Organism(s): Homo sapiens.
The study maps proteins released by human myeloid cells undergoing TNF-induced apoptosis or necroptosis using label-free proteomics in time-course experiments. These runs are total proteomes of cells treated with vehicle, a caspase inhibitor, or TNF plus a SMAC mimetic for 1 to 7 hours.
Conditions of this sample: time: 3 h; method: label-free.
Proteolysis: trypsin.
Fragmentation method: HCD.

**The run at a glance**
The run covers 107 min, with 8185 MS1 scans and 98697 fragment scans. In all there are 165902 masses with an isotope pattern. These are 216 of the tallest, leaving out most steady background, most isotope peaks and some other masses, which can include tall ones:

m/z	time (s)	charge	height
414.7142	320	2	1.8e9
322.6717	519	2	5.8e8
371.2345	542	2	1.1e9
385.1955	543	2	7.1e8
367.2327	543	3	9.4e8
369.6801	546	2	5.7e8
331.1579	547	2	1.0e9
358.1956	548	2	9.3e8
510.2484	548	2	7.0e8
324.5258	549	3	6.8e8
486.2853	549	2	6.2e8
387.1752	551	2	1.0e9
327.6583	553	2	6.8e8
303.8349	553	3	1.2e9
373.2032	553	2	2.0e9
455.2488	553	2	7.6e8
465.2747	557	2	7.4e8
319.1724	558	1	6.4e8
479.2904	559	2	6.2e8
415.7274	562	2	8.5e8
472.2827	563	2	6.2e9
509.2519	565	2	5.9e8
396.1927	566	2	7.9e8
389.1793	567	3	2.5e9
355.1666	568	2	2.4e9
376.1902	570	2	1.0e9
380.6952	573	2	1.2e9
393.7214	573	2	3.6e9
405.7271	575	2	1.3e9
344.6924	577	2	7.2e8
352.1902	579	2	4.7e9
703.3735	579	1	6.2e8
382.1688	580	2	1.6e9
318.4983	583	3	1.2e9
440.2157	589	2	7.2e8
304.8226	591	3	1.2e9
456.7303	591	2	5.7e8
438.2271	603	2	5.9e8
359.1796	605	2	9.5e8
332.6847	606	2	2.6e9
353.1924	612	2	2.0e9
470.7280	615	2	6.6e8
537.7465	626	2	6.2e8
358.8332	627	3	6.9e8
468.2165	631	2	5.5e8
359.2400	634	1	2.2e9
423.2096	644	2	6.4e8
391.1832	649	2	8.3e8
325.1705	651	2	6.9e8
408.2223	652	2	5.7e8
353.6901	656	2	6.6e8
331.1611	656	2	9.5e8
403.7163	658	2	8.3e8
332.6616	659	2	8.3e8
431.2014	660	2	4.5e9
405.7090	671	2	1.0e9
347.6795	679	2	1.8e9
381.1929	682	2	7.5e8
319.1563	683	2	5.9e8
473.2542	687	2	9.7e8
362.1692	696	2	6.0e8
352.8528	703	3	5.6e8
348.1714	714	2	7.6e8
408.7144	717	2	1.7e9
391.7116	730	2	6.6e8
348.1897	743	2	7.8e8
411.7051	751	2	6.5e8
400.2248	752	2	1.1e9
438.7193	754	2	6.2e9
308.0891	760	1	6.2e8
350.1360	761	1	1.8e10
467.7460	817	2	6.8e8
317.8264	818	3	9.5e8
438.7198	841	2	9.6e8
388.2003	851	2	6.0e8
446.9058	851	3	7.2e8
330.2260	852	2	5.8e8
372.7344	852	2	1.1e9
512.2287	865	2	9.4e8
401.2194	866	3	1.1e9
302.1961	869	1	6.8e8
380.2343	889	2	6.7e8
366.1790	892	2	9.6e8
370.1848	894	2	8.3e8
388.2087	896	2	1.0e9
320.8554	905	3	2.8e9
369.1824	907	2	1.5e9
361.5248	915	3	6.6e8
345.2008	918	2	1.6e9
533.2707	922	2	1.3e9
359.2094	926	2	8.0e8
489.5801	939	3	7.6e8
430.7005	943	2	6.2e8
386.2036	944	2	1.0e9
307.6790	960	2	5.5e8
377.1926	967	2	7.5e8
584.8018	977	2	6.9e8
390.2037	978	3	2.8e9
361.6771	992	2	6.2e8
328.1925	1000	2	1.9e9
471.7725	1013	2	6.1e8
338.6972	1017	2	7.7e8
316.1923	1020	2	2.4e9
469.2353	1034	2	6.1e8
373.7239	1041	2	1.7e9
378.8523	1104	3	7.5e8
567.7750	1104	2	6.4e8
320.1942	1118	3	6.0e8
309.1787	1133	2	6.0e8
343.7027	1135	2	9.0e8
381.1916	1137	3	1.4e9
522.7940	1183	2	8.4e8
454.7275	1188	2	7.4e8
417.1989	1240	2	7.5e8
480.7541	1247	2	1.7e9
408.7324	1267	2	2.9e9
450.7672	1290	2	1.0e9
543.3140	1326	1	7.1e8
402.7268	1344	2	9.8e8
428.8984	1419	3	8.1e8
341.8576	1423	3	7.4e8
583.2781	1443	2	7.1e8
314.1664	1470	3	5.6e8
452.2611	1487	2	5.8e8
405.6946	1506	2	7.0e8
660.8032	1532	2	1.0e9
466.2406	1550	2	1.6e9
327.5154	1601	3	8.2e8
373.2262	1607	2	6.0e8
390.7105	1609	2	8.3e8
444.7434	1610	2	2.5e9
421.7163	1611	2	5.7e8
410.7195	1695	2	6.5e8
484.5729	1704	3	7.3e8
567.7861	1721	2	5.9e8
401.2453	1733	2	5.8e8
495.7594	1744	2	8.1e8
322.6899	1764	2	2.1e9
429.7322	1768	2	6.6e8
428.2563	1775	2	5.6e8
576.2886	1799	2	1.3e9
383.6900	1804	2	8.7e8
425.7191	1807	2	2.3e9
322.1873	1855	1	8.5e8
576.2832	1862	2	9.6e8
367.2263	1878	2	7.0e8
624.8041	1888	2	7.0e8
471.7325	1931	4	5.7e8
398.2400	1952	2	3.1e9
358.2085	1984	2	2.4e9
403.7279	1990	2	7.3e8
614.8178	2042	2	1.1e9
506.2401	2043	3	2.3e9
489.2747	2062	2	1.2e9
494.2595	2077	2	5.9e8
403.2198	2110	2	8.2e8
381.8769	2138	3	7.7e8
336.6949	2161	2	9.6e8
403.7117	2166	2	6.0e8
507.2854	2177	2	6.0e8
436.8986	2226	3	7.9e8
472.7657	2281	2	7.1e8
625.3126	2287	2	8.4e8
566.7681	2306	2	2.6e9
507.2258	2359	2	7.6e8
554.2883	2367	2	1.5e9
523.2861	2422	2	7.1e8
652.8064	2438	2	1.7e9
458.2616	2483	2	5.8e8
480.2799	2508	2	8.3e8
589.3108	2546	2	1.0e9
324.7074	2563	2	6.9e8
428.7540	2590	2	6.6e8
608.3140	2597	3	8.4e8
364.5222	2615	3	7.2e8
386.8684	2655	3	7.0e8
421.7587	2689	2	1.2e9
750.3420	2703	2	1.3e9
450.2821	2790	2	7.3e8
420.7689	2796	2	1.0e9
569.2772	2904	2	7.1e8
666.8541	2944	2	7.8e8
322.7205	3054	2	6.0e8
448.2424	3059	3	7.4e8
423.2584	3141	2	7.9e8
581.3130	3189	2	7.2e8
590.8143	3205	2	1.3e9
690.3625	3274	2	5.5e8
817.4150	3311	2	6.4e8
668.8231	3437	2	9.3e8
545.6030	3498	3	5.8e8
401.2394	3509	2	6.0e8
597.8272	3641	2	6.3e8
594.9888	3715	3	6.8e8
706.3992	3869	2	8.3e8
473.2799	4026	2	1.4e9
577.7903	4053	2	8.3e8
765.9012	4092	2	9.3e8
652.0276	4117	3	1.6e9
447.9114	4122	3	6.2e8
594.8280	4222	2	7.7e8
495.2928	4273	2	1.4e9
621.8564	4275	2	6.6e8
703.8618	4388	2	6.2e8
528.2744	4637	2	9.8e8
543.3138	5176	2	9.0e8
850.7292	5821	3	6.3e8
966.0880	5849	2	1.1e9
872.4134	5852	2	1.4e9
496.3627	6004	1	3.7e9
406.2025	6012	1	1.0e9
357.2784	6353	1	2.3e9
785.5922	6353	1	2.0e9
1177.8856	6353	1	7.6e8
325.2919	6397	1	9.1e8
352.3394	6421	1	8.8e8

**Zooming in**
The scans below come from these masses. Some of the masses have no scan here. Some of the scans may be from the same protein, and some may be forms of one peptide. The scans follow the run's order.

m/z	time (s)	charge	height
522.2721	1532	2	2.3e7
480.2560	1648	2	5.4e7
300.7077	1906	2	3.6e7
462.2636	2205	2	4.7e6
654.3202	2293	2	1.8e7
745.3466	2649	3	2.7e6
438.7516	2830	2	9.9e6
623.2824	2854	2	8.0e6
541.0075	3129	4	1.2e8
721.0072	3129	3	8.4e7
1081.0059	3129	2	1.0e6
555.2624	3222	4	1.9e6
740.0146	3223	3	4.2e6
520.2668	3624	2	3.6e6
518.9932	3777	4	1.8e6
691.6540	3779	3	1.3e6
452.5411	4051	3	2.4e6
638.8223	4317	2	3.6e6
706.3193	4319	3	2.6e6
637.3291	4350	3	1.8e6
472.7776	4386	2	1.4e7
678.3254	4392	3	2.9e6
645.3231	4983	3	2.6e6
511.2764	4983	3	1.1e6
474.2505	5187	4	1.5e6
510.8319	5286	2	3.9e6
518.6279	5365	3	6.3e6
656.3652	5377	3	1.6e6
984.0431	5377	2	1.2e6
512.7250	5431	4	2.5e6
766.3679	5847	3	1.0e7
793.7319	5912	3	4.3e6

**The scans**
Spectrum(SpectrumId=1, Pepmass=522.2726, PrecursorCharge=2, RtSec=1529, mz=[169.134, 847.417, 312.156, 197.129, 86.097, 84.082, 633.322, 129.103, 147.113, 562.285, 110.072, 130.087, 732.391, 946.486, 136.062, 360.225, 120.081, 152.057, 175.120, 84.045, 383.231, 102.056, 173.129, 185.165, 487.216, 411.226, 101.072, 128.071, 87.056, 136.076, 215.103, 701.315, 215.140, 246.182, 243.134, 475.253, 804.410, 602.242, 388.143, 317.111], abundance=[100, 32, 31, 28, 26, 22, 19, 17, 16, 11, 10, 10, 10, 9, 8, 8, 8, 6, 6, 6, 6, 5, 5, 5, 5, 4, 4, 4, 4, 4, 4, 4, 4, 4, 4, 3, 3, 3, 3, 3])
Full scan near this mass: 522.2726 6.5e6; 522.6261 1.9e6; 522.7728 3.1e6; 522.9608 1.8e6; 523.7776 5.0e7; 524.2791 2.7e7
Best hit: PVDVASDNVK, probability 0.99
Annotation:
147.113,y1
246.182,y2
360.225,y3
475.253,y4
562.285,y5
633.322,y6
732.391,y7
847.417,y8
946.486,y9
197.129,b2
312.156,b3
411.226,b4
129.103,y1-H2O
130.087,y1-NH3
169.134,a2
383.231,a4
215.103,int VD
317.111,int SDN
84.082,immonium K-NH3
87.056,immonium N

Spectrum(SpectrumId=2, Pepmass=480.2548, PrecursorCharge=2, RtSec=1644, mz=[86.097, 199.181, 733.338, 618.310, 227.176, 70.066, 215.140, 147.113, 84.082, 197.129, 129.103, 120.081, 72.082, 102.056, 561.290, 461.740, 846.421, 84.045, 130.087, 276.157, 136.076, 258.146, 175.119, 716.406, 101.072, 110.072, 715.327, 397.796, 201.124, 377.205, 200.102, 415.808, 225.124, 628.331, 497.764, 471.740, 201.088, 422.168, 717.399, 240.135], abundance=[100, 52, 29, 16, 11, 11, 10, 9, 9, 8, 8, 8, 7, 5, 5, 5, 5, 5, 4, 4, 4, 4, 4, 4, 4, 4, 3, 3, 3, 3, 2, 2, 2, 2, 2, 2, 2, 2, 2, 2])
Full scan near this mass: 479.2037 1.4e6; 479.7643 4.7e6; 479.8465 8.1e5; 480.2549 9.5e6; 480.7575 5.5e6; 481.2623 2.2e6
Best hit: LLDGPSTEK, probability 0.99
Annotation:
147.113,y1
276.157,y2
377.205,y3
561.290,y5
618.310,y6
733.338,y7
846.421,y8
227.176,b2
129.103,y1-H2O
130.087,y1-NH3
258.146,y2-H2O
715.327,y7-H2O
199.181,a2
471.740,precursor-NH3++
70.066,immonium P
84.045,immonium E-H2O
84.082,immonium K-NH3
86.097,immonium L/I
102.056,immonium E

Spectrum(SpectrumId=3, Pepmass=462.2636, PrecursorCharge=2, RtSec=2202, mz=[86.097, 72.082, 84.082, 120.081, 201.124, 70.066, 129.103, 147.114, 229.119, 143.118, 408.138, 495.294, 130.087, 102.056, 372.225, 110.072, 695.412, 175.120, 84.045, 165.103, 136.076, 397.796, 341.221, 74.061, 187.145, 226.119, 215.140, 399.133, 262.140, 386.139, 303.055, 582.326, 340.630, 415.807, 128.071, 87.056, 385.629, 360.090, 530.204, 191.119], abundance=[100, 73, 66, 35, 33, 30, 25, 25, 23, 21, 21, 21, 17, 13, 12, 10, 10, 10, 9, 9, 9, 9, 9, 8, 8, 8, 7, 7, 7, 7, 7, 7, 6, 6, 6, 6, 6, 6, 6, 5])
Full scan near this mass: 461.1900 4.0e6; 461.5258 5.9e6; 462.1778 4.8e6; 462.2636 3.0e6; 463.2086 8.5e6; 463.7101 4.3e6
Best hit: VELSPGPPK, probability 0.98
Annotation:
147.114,y1
341.221,y3
495.294,y5
582.326,y6
695.412,y7
229.119,b2
129.103,y1-H2O
130.087,y1-NH3
201.124,a2
70.066,immonium P
72.082,immonium V
84.045,immonium E-H2O
84.082,immonium K-NH3
86.097,immonium L/I
102.056,immonium E

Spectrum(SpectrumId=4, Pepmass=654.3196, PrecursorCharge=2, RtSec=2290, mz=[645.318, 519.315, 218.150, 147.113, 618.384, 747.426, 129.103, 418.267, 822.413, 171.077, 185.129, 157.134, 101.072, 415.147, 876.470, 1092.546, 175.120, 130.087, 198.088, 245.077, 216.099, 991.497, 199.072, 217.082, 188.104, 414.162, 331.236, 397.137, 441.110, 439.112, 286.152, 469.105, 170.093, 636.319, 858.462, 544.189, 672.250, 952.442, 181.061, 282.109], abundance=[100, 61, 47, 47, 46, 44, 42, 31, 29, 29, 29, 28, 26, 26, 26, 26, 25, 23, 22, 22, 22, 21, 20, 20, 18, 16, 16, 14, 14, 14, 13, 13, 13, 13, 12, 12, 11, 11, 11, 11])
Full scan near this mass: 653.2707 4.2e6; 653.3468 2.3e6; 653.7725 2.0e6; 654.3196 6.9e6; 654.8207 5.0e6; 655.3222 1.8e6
Best hit: QSTDEEVTSLAK, probability 0.99
Annotation:
147.113,y1
218.150,y2
331.236,y3
418.267,y4
519.315,y5
618.384,y6
747.426,y7
876.470,y8
991.497,y9
1092.546,y10
216.099,b2
129.103,y1-H2O
130.087,y1-NH3
858.462,y8-H2O
198.088,b2-H2O
199.072,b2-NH3
414.162,b4-H2O
415.147,b4-NH3
544.189,b5-NH3
672.250,b6-H2O
101.072,a1
188.104,a2
645.318,precursor-H2O++
157.134,int LA-CO
185.129,int LA
217.082,int TD
245.077,int DE

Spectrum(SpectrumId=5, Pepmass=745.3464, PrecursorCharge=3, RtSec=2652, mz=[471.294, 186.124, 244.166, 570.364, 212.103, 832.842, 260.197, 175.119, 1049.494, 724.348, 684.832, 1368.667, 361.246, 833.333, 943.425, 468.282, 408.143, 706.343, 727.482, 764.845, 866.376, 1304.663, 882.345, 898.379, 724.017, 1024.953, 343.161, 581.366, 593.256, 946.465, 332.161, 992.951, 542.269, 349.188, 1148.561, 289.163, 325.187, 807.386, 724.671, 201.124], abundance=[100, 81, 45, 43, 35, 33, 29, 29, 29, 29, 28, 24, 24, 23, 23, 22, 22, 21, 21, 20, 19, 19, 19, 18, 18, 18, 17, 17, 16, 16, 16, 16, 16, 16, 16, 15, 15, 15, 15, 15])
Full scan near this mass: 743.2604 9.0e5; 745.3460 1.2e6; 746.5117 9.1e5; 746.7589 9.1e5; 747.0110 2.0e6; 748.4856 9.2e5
Best hit: [Carbamidomethyl]-KYEDIC[Carbamidomethyl]PSTHNM[Oxidation]DVPNIK, probability 0.80; K[Carbamidomethyl]YEDIC[Carbamidomethyl]PSTHNM[Oxidation]DVPNIK, probability 0.05
The doubt is over which residue is modified.
Annotation (best match):
260.197,y2
471.294,y4
570.364,y5
946.465,y8
542.269,y9++
1368.667,y12
684.832,y12++
764.845,y13++
943.425,y16++
1024.953,y17++
186.124,b1
349.188,b2
593.256,b4
706.343,b5
866.376,b6
832.842,b13++
1304.663,y12-CH4SO
332.161,b2-NH3
724.017,precursor-CH4SO+++
212.103,int PN
325.187,int PNI
408.143,int YED
724.348,precursor-CH4SO+++ iso1

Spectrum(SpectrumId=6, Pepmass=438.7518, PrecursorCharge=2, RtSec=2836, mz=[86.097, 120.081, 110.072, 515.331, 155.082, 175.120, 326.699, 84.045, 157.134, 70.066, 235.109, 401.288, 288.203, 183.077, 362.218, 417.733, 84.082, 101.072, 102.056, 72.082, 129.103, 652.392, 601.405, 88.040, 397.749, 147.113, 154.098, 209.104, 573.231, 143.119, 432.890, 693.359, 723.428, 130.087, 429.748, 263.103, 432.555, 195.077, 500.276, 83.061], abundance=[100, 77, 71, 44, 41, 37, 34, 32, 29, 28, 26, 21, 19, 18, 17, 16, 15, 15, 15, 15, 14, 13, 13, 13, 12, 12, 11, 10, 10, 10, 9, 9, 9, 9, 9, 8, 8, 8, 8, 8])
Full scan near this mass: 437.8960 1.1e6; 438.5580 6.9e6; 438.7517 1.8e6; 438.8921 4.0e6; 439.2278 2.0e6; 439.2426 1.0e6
Best hit: GLSPAYLR, probability 0.50; QM[Oxidation]SLLLR, probability 0.20; none of these, probability 0.30
Different peptides fit this precursor.
Annotation (best match):
175.120,y1
288.203,y2
143.119,a2
429.748,precursor-H2O++
70.066,immonium P
86.097,immonium L/I
Probably co-isolated: QADFEAHNILR, charge 3, m/z 438.56; its peaks: y3 401.288, y4 515.331, y5 652.392, y6 723.428

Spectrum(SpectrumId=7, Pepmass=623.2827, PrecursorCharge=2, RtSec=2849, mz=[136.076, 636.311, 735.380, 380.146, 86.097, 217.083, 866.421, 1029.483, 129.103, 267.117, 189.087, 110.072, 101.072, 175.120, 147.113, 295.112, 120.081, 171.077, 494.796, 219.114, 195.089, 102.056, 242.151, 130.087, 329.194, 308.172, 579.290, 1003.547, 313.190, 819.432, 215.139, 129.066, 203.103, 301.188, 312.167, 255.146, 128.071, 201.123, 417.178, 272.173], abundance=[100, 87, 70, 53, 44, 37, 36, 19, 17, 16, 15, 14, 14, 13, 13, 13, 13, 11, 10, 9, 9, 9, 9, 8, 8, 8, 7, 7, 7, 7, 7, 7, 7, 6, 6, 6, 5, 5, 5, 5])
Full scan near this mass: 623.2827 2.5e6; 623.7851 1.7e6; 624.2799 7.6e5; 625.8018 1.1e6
Best hit: TDYMVGSYGPR, probability 0.99
Annotation:
175.120,y1
272.173,y2
329.194,y3
579.290,y5
636.311,y6
735.380,y7
866.421,y8
1029.483,y9
217.083,b2
380.146,b3
255.146,y2-NH3
312.167,y3-NH3
189.087,a2
267.117,int YM-CO
295.112,int YM
136.076,immonium Y

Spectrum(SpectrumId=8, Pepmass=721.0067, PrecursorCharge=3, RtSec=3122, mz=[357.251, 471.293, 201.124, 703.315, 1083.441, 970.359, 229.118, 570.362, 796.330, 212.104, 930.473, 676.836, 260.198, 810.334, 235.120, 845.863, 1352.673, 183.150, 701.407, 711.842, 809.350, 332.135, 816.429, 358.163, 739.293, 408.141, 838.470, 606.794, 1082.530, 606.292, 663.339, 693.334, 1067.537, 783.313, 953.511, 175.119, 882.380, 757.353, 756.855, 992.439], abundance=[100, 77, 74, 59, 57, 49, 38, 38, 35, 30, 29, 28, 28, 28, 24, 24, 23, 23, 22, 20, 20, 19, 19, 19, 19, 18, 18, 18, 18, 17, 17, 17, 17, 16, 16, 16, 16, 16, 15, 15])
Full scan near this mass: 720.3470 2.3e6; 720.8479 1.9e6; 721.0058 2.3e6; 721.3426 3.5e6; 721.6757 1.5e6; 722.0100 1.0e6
Best hit: KYEDIC[Carbamidomethyl]PSTHNMDVPNIK, probability 0.90
Annotation:
260.198,y2
471.293,y4
570.362,y5
816.429,y7
930.473,y8
1067.537,y9
1352.673,y12
676.836,y12++
756.855,y13++
809.350,b6
796.330,b13++
845.863,b14++
408.141,int YED
757.353,y13++ iso1
Probably co-isolated: DLEEDHAC[Carbamidomethyl]IPIK, charge 2, m/z 720.35; its peaks: b2 229.118, y3 357.251, b3 358.163, y6 701.407, b6 739.293, b7 810.334, b8 970.359, y9 1082.530, b9 1083.441

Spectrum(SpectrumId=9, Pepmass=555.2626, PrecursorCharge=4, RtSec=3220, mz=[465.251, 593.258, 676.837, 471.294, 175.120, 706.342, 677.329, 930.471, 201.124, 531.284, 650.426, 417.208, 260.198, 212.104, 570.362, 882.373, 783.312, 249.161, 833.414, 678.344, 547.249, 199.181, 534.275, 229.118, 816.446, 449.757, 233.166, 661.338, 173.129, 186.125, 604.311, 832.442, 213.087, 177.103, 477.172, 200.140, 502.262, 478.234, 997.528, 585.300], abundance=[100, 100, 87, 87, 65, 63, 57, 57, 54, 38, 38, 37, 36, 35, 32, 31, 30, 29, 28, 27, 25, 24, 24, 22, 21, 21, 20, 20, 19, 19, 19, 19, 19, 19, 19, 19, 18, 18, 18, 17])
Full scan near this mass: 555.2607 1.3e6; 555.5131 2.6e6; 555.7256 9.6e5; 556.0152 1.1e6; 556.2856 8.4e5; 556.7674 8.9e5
Against scan 8, the neutral mass is about 57.02 Da heavier. Recurring here: that scan's y2, y4, y5, y8 and y12++.
Best hit: [Carbamidomethyl]-KYEDIC[Carbamidomethyl]PSTHNMDVPNIK, probability 0.85; none of these, probability 0.15
Annotation:
260.198,y2
471.294,y4
570.362,y5
930.471,y8
534.275,y9++
676.837,y12++
186.125,b1
478.234,b3
593.258,b4
706.342,b5
678.344,a5

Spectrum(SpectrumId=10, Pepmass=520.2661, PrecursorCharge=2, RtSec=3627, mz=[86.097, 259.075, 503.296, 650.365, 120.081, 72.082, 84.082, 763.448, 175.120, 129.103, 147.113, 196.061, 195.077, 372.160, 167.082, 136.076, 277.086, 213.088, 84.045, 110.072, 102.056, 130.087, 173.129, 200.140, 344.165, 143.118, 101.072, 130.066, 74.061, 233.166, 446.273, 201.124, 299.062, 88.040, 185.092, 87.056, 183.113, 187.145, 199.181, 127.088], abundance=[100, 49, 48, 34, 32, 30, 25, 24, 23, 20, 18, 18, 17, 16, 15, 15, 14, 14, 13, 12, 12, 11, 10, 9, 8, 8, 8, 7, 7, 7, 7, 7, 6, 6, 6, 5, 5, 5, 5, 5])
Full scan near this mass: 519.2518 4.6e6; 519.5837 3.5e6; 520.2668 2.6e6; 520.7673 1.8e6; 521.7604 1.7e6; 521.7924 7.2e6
Best hit: EM[Oxidation]LFGSLAR, probability 0.99
Annotation:
175.120,y1
446.273,y4
503.296,y5
650.365,y6
763.448,y7
277.086,b2
213.088,b2-CH4SO
259.075,b2-H2O
372.160,b3-H2O
102.056,a1
173.129,int SL-CO
183.113,int SL-H2O
201.124,int SL
84.045,immonium E-H2O
86.097,immonium L/I
120.081,immonium F

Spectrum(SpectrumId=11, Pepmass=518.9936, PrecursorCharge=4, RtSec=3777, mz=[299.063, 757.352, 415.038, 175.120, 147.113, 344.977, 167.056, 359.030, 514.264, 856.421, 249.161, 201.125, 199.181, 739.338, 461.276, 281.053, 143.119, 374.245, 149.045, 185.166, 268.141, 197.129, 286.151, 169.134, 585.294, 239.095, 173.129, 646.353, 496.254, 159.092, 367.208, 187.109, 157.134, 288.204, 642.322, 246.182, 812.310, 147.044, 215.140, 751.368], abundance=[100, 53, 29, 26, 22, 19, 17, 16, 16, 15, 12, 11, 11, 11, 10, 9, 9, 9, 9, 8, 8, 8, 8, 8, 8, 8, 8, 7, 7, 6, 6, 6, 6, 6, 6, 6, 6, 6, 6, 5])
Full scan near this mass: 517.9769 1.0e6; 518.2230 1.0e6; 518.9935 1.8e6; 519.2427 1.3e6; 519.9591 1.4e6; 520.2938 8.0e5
Best hit: no confident match

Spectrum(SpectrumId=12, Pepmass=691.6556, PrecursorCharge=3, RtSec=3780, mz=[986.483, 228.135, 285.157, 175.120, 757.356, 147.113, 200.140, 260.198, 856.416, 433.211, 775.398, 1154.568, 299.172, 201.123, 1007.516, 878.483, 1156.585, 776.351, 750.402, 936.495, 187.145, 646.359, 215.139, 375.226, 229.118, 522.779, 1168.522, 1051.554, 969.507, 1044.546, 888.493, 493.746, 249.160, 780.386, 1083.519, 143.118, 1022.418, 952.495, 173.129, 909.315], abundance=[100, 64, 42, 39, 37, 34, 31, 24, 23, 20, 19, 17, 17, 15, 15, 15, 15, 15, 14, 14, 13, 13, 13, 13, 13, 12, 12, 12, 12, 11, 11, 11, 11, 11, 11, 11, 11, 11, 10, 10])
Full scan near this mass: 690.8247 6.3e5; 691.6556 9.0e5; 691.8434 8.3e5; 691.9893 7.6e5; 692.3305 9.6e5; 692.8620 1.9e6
Best hit: ERVEAGDVIYIEANSGAVK + an iron(III) ion in place of three protons (+52.911 Da) (site open), probability 0.40; none of these, probability 0.60
Annotation:
147.113,y1
646.359,y7
775.398,y8
888.493,y9
1051.554,y10
909.315,b8
1022.418,b9

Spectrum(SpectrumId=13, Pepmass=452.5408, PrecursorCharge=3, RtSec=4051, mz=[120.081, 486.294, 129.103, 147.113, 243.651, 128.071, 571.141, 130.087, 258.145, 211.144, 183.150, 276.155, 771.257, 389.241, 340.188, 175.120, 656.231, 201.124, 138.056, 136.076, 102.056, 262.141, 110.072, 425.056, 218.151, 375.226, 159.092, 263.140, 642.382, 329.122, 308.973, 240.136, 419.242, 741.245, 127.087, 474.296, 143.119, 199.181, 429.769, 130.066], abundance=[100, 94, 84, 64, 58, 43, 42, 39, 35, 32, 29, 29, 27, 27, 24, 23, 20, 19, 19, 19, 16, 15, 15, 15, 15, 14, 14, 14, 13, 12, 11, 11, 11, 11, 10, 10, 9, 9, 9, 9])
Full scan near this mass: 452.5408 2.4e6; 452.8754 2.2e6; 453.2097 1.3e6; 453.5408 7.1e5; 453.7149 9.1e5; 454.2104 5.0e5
Best hit: AM[Oxidation]LESIGVPLEK plus an iron(III) ion in place of three protons (+52.911 Da), site not determined, probability 0.90
Annotation:
147.113,y1
276.155,y2
389.241,y3
486.294,y4
243.651,y4++
642.382,y6
771.257,b7
129.103,y1-H2O
130.087,y1-NH3
258.145,y2-H2O
130.066,y2-NH3++
340.188,int PLE
102.056,immonium E

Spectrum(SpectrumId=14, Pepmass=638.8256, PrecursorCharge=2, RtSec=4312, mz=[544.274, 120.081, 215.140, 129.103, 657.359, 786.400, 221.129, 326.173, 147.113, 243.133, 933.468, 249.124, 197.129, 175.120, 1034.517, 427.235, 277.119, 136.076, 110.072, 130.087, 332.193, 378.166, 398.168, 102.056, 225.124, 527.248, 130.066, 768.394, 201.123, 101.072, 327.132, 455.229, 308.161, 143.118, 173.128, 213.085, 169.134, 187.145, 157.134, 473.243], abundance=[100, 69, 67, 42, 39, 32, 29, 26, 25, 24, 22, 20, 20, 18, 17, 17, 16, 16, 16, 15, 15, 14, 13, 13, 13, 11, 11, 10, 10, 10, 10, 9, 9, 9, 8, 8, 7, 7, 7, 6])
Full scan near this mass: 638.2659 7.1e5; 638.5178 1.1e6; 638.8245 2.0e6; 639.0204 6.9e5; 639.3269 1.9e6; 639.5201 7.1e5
Best hit: ELTFELPDNAK, probability 0.50; EITFELPDNAK, probability 0.50
The I/L forms fit the peaks equally well.
Annotation (best match):
147.113,y1
332.193,y3
544.274,y5
657.359,y6
786.400,y7
933.468,y8
1034.517,y9
243.133,b2
129.103,y1-H2O
130.087,y1-NH3
201.123,y2-NH3
527.248,y5-NH3
768.394,y7-H2O
225.124,b2-H2O
326.173,b3-H2O
473.243,b4-H2O
102.056,a1
215.140,a2
221.129,int TF-CO
249.124,int TF
277.119,int FE
327.132,int PDN
378.166,int TFE
398.168,int PDNA
120.081,immonium F

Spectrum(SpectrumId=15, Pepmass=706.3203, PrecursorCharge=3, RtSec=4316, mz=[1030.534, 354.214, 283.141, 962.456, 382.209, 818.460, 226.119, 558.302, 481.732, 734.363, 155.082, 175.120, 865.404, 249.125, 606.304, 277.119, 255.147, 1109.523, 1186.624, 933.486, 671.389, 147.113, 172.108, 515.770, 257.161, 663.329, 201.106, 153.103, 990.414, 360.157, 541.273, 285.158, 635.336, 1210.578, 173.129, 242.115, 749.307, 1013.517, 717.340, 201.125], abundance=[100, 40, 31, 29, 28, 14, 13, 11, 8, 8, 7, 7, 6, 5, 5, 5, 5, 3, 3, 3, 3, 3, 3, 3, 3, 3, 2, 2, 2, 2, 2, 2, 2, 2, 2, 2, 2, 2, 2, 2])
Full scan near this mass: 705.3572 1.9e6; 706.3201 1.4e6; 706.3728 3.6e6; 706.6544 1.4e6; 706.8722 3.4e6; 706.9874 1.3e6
Best hit: FETGDAGASATFPMQC[Carbamidomethyl]SALR, probability 0.90
Annotation:
175.120,y1
606.304,y5
734.363,y6
865.404,y7
962.456,y8
481.732,y8++
1109.523,y9
1210.578,y10
277.119,b2
749.307,b8
717.340,y6-NH3
360.157,b3-H2O
990.414,b11-H2O
249.125,a2

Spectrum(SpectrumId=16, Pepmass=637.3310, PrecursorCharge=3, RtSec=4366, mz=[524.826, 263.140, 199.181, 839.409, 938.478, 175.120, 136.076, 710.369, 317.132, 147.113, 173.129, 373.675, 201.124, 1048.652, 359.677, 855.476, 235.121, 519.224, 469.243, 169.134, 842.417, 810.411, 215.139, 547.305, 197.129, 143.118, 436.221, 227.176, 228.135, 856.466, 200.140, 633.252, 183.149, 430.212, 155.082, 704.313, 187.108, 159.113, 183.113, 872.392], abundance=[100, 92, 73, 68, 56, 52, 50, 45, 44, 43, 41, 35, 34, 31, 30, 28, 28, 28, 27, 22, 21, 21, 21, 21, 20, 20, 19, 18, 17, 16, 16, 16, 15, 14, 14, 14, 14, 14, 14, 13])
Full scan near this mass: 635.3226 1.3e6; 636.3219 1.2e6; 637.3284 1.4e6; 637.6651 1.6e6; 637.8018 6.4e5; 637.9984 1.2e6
Best hit: LLPHM[Oxidation]HNIVEYMLQR, probability 0.99
Annotation:
175.120,y1
547.305,y4
710.369,y5
839.409,y6
938.478,y7
842.417,y13++
227.176,b2
810.411,y13-CH4SO++
199.181,a2
136.076,immonium Y

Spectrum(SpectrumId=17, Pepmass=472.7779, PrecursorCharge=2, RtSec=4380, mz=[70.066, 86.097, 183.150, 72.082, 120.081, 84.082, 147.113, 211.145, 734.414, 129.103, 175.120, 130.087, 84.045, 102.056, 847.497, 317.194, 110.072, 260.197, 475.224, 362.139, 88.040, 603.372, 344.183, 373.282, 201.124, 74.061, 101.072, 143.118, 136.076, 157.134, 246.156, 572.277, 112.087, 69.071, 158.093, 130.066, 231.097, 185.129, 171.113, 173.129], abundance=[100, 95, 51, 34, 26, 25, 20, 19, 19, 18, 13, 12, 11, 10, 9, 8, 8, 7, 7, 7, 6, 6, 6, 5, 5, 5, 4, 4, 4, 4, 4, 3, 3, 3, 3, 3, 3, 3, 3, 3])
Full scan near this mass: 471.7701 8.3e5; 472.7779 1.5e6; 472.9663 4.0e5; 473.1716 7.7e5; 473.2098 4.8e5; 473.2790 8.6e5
Best hit: PLMTELLK, probability 0.99
Annotation:
147.113,y1
260.197,y2
373.282,y3
603.372,y5
734.414,y6
847.497,y7
211.145,b2
572.277,b5
129.103,y1-H2O
130.087,y1-NH3
183.150,a2
231.097,int TE
344.183,int TEL
362.139,int MTE
475.224,int LMTE
70.066,immonium P
74.061,immonium T
84.045,immonium E-H2O
84.082,immonium K-NH3
86.097,immonium L/I
102.056,immonium E

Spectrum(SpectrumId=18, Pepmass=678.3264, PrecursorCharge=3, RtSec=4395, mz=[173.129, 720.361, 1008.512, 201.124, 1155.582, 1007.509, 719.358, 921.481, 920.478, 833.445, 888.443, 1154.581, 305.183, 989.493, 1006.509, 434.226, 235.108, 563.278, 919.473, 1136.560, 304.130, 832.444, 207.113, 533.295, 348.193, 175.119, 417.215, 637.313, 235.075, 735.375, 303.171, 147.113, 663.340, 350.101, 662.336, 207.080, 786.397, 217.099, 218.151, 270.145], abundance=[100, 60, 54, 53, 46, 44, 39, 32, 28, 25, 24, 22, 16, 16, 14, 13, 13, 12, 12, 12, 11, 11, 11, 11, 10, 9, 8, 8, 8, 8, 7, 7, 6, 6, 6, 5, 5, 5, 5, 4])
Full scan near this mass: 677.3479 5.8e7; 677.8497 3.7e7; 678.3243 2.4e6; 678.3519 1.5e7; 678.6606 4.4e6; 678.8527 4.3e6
Best hit: M[Oxidation]SDLTPVHFTPLDSSVDR, probability 0.99
Annotation:
175.119,y1
563.278,y5
888.443,y8
989.493,y9
1136.560,y10
637.313,y11++
735.375,y13++
235.075,b2
350.101,b3
207.080,a2
Probably co-isolated: SLFSSIGEVESAK, charge 2, m/z 677.35; its peaks: y1 147.113, b2 201.124, y2 218.151, y3 305.183, b3 348.193, y4 434.226, y5 533.295, y6 662.336, y7 719.358, y8 832.444, y9 919.473, b9 920.478, y10 1006.509

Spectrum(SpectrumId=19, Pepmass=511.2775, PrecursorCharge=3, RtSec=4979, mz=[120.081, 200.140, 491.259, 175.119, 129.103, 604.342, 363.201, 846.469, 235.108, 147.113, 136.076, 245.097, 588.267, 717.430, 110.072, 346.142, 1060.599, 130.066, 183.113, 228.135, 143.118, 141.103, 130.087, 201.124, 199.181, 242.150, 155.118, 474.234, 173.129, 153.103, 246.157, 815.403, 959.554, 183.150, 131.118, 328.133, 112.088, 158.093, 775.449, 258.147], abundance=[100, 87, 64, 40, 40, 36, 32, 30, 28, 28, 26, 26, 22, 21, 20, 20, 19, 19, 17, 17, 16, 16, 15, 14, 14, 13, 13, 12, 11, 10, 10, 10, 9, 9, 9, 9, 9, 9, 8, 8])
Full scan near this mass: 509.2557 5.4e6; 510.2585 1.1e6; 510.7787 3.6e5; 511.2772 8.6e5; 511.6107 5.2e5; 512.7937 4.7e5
Best hit: NIPM[Oxidation]TLELLQSTR, probability 0.99
Annotation:
175.119,y1
363.201,y3
491.259,y4
604.342,y5
717.430,y6
846.469,y7
959.554,y8
1060.599,y9
228.135,b2
815.403,b7
158.093,y1-NH3
474.234,y4-NH3
200.140,a2
242.150,int LQ
245.097,int PM[Oxidation]
328.133,int PM[Oxidation]T-H2O
346.142,int PM[Oxidation]T
112.088,immonium R-NH3

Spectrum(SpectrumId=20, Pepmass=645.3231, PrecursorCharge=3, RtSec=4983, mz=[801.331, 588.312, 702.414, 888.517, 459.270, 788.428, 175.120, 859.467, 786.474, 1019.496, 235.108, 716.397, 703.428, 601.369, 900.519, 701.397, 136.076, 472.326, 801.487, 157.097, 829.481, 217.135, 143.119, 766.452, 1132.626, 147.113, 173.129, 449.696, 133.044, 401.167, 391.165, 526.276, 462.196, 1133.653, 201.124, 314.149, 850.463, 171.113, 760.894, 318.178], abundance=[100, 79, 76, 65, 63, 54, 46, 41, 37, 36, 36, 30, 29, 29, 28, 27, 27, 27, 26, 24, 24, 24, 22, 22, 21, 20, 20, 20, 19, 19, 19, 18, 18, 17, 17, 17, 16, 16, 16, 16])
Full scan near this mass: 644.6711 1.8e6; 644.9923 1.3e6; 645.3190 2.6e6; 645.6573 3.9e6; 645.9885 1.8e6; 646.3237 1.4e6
Best hit: GVESQGMLLC[Carbamidomethyl]ASIEGINR, probability 0.90
Annotation:
175.120,y1
459.270,y4
588.312,y5
701.397,y6
788.428,y7
859.467,y8
1019.496,y9
157.097,b2
133.044,immonium C(cam)

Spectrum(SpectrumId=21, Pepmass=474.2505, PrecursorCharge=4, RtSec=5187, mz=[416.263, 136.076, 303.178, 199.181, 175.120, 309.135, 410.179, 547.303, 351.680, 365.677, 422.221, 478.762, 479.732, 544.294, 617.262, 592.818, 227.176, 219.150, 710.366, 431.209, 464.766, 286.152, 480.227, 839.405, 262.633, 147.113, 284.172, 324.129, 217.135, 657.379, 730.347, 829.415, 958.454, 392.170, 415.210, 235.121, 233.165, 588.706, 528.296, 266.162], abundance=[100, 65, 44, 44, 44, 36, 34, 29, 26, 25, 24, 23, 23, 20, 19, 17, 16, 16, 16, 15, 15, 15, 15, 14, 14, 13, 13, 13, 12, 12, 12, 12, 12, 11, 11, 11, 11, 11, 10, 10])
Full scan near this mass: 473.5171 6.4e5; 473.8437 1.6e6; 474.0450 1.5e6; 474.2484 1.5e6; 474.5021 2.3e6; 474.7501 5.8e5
Compared with scan 16, the neutral mass is about 16.00 Da lighter. Shared peaks include that scan's b2, y1, y4, y5 and y6.
Best hit: LLPHMHNIVEYMLQR, probability 0.99
Annotation:
175.120,y1
303.178,y2
416.263,y3
547.303,y4
710.366,y5
839.405,y6
227.176,b2
422.221,b7++
478.762,b8++
528.296,b9++
592.818,b10++
286.152,y2-NH3
199.181,a2
235.121,int PH
617.262,int PHMHN
730.347,int PHMHNI
136.076,immonium Y
Probably co-isolated: TGHGGPQFVADHPFLFLIM[Oxidation]HK, charge 5, m/z 473.84; its peaks: y1 147.113, y2 284.172, b5 410.179, y3 431.209, y4 544.294, y5 657.379

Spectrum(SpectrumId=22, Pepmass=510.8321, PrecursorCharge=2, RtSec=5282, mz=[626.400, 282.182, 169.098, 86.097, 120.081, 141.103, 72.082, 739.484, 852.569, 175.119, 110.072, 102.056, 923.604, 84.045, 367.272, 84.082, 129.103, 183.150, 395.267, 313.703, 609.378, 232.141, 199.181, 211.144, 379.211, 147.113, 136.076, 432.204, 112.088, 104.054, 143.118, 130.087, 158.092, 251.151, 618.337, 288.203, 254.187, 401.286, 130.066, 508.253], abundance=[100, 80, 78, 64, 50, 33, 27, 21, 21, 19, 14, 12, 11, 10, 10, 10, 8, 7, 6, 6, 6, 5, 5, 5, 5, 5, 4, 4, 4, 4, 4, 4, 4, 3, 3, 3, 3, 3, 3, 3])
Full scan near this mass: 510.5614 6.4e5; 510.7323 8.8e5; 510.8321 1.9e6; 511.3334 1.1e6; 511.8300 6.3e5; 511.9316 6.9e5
Best hit: PALLPLLQR, probability 0.99
Annotation:
175.119,y1
626.400,y5
313.703,y5++
739.484,y6
852.569,y7
923.604,y8
169.098,b2
282.182,b3
395.267,b4
158.092,y1-NH3
609.378,y5-NH3
141.103,a2
254.187,a3
367.272,a4
183.150,int LP-CO
211.144,int LP
84.045,immonium Q-NH3
86.097,immonium L/I
112.088,immonium R-NH3

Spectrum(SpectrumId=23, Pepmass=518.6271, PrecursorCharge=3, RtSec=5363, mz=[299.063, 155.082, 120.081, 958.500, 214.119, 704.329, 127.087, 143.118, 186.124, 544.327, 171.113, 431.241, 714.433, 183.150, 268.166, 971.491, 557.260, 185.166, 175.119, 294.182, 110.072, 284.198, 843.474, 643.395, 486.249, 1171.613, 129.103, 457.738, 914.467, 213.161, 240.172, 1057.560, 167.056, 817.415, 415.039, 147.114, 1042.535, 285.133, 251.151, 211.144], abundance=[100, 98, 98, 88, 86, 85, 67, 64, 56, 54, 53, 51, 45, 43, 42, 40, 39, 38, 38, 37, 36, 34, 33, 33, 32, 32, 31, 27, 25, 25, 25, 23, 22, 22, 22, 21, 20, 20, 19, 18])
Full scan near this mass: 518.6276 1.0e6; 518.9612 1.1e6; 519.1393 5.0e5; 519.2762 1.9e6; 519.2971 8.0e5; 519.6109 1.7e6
Best hit: LGIVNVDEAVLHFK, probability 0.99
Annotation:
147.114,y1
294.182,y2
431.241,y3
544.327,y4
643.395,y5
714.433,y6
843.474,y7
958.500,y8
1171.613,y10
171.113,b2
284.198,b3
129.103,y1-H2O
143.118,a2
185.166,int IV-CO
186.124,int VN-CO
213.161,int IV
214.119,int VN
251.151,int LH
110.072,immonium H
120.081,immonium F
Probably co-isolated: GPLVFAGPIFMNHR, charge 3, m/z 519.28; its peaks: b2 155.082, y1 175.119, b3 268.166, y4 557.260, y5 704.329, y6 817.415, y7 914.467, y8 971.491, y9 1042.535

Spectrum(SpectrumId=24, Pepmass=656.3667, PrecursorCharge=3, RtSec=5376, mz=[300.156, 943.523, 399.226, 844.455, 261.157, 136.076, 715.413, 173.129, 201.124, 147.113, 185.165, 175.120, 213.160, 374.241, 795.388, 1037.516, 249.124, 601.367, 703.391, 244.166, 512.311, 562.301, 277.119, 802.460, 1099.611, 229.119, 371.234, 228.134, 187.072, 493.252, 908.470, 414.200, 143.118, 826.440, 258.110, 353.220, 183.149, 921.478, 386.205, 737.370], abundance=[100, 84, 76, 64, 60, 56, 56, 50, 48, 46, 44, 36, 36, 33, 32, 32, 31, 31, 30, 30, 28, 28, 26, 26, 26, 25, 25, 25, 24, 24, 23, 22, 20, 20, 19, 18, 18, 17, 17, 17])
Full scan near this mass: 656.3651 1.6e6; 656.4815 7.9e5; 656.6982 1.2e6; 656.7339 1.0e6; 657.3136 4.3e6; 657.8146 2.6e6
Best hit: ADLVIVGAEGVVENGGIINK, probability 0.99
Annotation:
147.113,y1
261.157,y2
374.241,y3
244.166,y4++
601.367,y6
715.413,y7
844.455,y8
943.523,y9
1099.611,y11
187.072,b2
300.156,b3
399.226,b4
512.311,b5
826.440,y8-H2O
185.165,int LV-CO
201.124,int DL-CO
213.160,int LV
228.134,int IN
229.119,int DL
258.110,int GAE

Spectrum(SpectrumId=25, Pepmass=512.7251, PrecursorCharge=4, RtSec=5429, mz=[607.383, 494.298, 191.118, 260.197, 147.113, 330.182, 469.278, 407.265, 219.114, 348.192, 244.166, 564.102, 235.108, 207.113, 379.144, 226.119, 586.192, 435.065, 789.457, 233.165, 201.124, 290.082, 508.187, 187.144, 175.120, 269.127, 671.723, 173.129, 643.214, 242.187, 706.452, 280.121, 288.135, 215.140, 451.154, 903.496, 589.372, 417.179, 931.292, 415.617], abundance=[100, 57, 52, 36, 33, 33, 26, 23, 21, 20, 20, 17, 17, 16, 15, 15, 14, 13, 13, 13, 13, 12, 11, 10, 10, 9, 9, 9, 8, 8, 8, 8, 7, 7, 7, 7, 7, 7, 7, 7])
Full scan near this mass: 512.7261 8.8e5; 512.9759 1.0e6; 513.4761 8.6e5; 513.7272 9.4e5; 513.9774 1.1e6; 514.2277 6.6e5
Best hit: AFC[Carbamidomethyl]EPGNVENNGVLSFIK and an iron(III) ion in place of three protons (+52.911 Da), position not fixed by the fragments, probability 0.40; none of these, probability 0.60
Annotation:
147.113,y1
260.197,y2
407.265,y3
494.298,y4
607.383,y5
706.452,y6
219.114,b2
379.144,b3
242.187,y2-H2O
589.372,y5-H2O
191.118,a2
173.129,int LS-CO
201.124,int LS
207.113,int SF-CO
235.108,int SF
269.127,int PGN
330.182,int LSF-H2O
348.192,int LSF

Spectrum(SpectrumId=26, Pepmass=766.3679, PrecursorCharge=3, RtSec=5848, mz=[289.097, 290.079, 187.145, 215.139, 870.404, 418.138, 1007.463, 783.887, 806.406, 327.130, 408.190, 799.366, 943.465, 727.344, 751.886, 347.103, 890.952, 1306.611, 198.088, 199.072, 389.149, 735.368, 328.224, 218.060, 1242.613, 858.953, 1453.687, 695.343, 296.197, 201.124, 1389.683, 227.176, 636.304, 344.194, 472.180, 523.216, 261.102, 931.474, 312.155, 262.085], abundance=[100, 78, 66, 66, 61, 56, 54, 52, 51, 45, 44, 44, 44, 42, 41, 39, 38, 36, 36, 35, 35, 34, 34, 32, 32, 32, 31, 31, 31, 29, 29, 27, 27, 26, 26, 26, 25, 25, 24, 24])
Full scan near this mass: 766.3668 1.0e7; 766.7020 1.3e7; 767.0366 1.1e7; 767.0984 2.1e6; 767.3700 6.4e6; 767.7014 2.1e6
Best hit: AGC[Carbamidomethyl]EVTILFADLHAYLDNM[Oxidation]K, probability 0.99
Annotation:
408.190,y3
523.216,y4
636.304,y5
799.366,y6
870.404,y7
1007.463,y8
1306.611,y11
1453.687,y12
727.344,y12++
783.887,y13++
890.952,y15++
289.097,b3
418.138,b4
344.194,y3-CH4SO
735.368,y6-CH4SO
806.406,y7-CH4SO
943.465,y8-CH4SO
1242.613,y11-CH4SO
1389.683,y12-CH4SO
695.343,y12-CH4SO++
751.886,y13-CH4SO++
858.953,y15-CH4SO++
931.474,y16-H2O++
261.102,a3
187.145,int TI-CO
201.124,int VT
215.139,int TI
218.060,int GC[Carbamidomethyl]
227.176,int IL
262.085,int NM[Oxidation]
290.079,int C[Carbamidomethyl]E
328.224,int TIL
347.103,int GC[Carbamidomethyl]E
389.149,int C[Carbamidomethyl]EV

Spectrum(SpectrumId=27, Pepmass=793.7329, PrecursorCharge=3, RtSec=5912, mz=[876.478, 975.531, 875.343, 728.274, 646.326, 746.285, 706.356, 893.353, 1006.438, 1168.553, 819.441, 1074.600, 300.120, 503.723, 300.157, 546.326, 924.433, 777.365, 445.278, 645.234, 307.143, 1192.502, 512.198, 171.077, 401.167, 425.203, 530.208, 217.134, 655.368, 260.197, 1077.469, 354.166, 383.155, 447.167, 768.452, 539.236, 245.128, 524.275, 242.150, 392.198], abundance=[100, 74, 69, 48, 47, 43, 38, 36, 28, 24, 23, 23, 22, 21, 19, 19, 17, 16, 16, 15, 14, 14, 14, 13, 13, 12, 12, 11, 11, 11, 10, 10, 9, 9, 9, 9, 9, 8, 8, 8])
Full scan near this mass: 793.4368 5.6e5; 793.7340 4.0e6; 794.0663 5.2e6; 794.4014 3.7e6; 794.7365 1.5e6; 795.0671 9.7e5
Best hit: EELAVLLLQSDPFFMPEIC[Carbamidomethyl]K, probability 0.90
Annotation:
307.143,y2
646.326,y5
777.365,y6
924.433,y7
1168.553,y9
655.368,b6
768.452,b7
354.166,b3-H2O
425.203,b4-H2O
524.275,b5-H2O

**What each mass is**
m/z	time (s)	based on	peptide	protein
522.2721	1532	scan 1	PVDVASDNVK	TMEM38B
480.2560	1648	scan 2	LLDGPSTEK	TCEA1
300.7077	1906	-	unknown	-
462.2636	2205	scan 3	VELSPGPPK	RPUSD2
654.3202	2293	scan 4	QSTDEEVTSLAK	TCEA1
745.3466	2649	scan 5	[Carbamidomethyl]-KYEDIC[Carbamidomethyl]PSTHNM[Oxidation]DVPNIK (site uncertain)	EIF5A (or a close relative)
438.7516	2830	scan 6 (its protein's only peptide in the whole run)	GLSPAYLR (uncertain)	HPSE, if the peptide is right (rests on one peptide)
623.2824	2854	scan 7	TDYMVGSYGPR	ARHGDIA
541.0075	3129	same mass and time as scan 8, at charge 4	KYEDIC[Carbamidomethyl]PSTHNMDVPNIK	EIF5A (or a close relative)
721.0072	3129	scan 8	KYEDIC[Carbamidomethyl]PSTHNMDVPNIK	EIF5A (or a close relative)
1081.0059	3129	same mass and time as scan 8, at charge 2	KYEDIC[Carbamidomethyl]PSTHNMDVPNIK	EIF5A (or a close relative)
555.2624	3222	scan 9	[Carbamidomethyl]-KYEDIC[Carbamidomethyl]PSTHNMDVPNIK	EIF5A (or a close relative)
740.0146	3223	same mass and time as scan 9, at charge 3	[Carbamidomethyl]-KYEDIC[Carbamidomethyl]PSTHNMDVPNIK	EIF5A (or a close relative)
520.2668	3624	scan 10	EM[Oxidation]LFGSLAR	NRDC
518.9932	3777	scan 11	unknown	-
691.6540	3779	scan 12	ERVEAGDVIYIEANSGAVK, carrying an iron(III) ion in place of three protons (+52.911 Da) at an undetermined site (only a guess)	RUVBL1, if the peptide is right
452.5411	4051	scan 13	AM[Oxidation]LESIGVPLEK and an iron(III) ion in place of three protons (+52.911 Da), position not fixed by the fragments	YARS1
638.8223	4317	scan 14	ELTFELPDNAK (I or L uncertain)	TMED3 (or a close relative)
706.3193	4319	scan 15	FETGDAGASATFPMQC[Carbamidomethyl]SALR	EIF5A (or a close relative)
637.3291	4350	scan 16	LLPHM[Oxidation]HNIVEYMLQR	TNPO1
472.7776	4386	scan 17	PLMTELLK	TNPO1 (or a close relative)
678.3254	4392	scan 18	M[Oxidation]SDLTPVHFTPLDSSVDR	NOSIP
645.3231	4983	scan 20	GVESQGMLLC[Carbamidomethyl]ASIEGINR	YARS1
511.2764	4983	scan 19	NIPM[Oxidation]TLELLQSTR	TCEA1
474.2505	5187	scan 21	LLPHMHNIVEYMLQR	TNPO1
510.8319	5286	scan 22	PALLPLLQR	PIK3AP1
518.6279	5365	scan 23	LGIVNVDEAVLHFK	PIK3AP1
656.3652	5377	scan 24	ADLVIVGAEGVVENGGIINK	EIF2B1
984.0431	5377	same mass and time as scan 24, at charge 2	ADLVIVGAEGVVENGGIINK	EIF2B1
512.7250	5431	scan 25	AFC[Carbamidomethyl]EPGNVENNGVLSFIK plus an iron(III) ion in place of three protons (+52.911 Da), site not determined (only a guess)	YARS1, if the peptide is right
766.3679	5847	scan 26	AGC[Carbamidomethyl]EVTILFADLHAYLDNM[Oxidation]K	YARS1
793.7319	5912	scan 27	EELAVLLLQSDPFFMPEIC[Carbamidomethyl]K	ZC3HAV1

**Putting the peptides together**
- Scans 2, 4 and 19: 3 peptides of Transcription elongation factor A protein 1 (TCEA1, P23193). These scans cover residues 33-45, 56-67 and 76-84 of its 301 residues.
- Scans 5, 8, 9 and 15: 2 peptides of Eukaryotic translation initiation factor 5A-1 (EIF5A, P63241). These scans cover residues 7-26 and 68-85 of its 154 residues. Each could also come from a close relative.
- Scans 13, 20 and 26: 3 peptides of Tyrosine--tRNA ligase, cytoplasmic (YARS1, P54577). These scans cover residues 65-84, 103-114 and 433-450 of its 528 residues. Scan 25 may belong here too.
- Scans 16, 17 and 21: 2 peptides of Transportin-1 (TNPO1, Q92973). These scans cover residues 258-272 and 488-495 of its 898 residues. 1 of the peptides could also come from a close relative.
- Scans 22 and 23: 2 peptides of Phosphoinositide 3-kinase adapter protein 1 (PIK3AP1, Q6ZUJ8). These scans cover residues 82-90 and 617-630 of its 805 residues.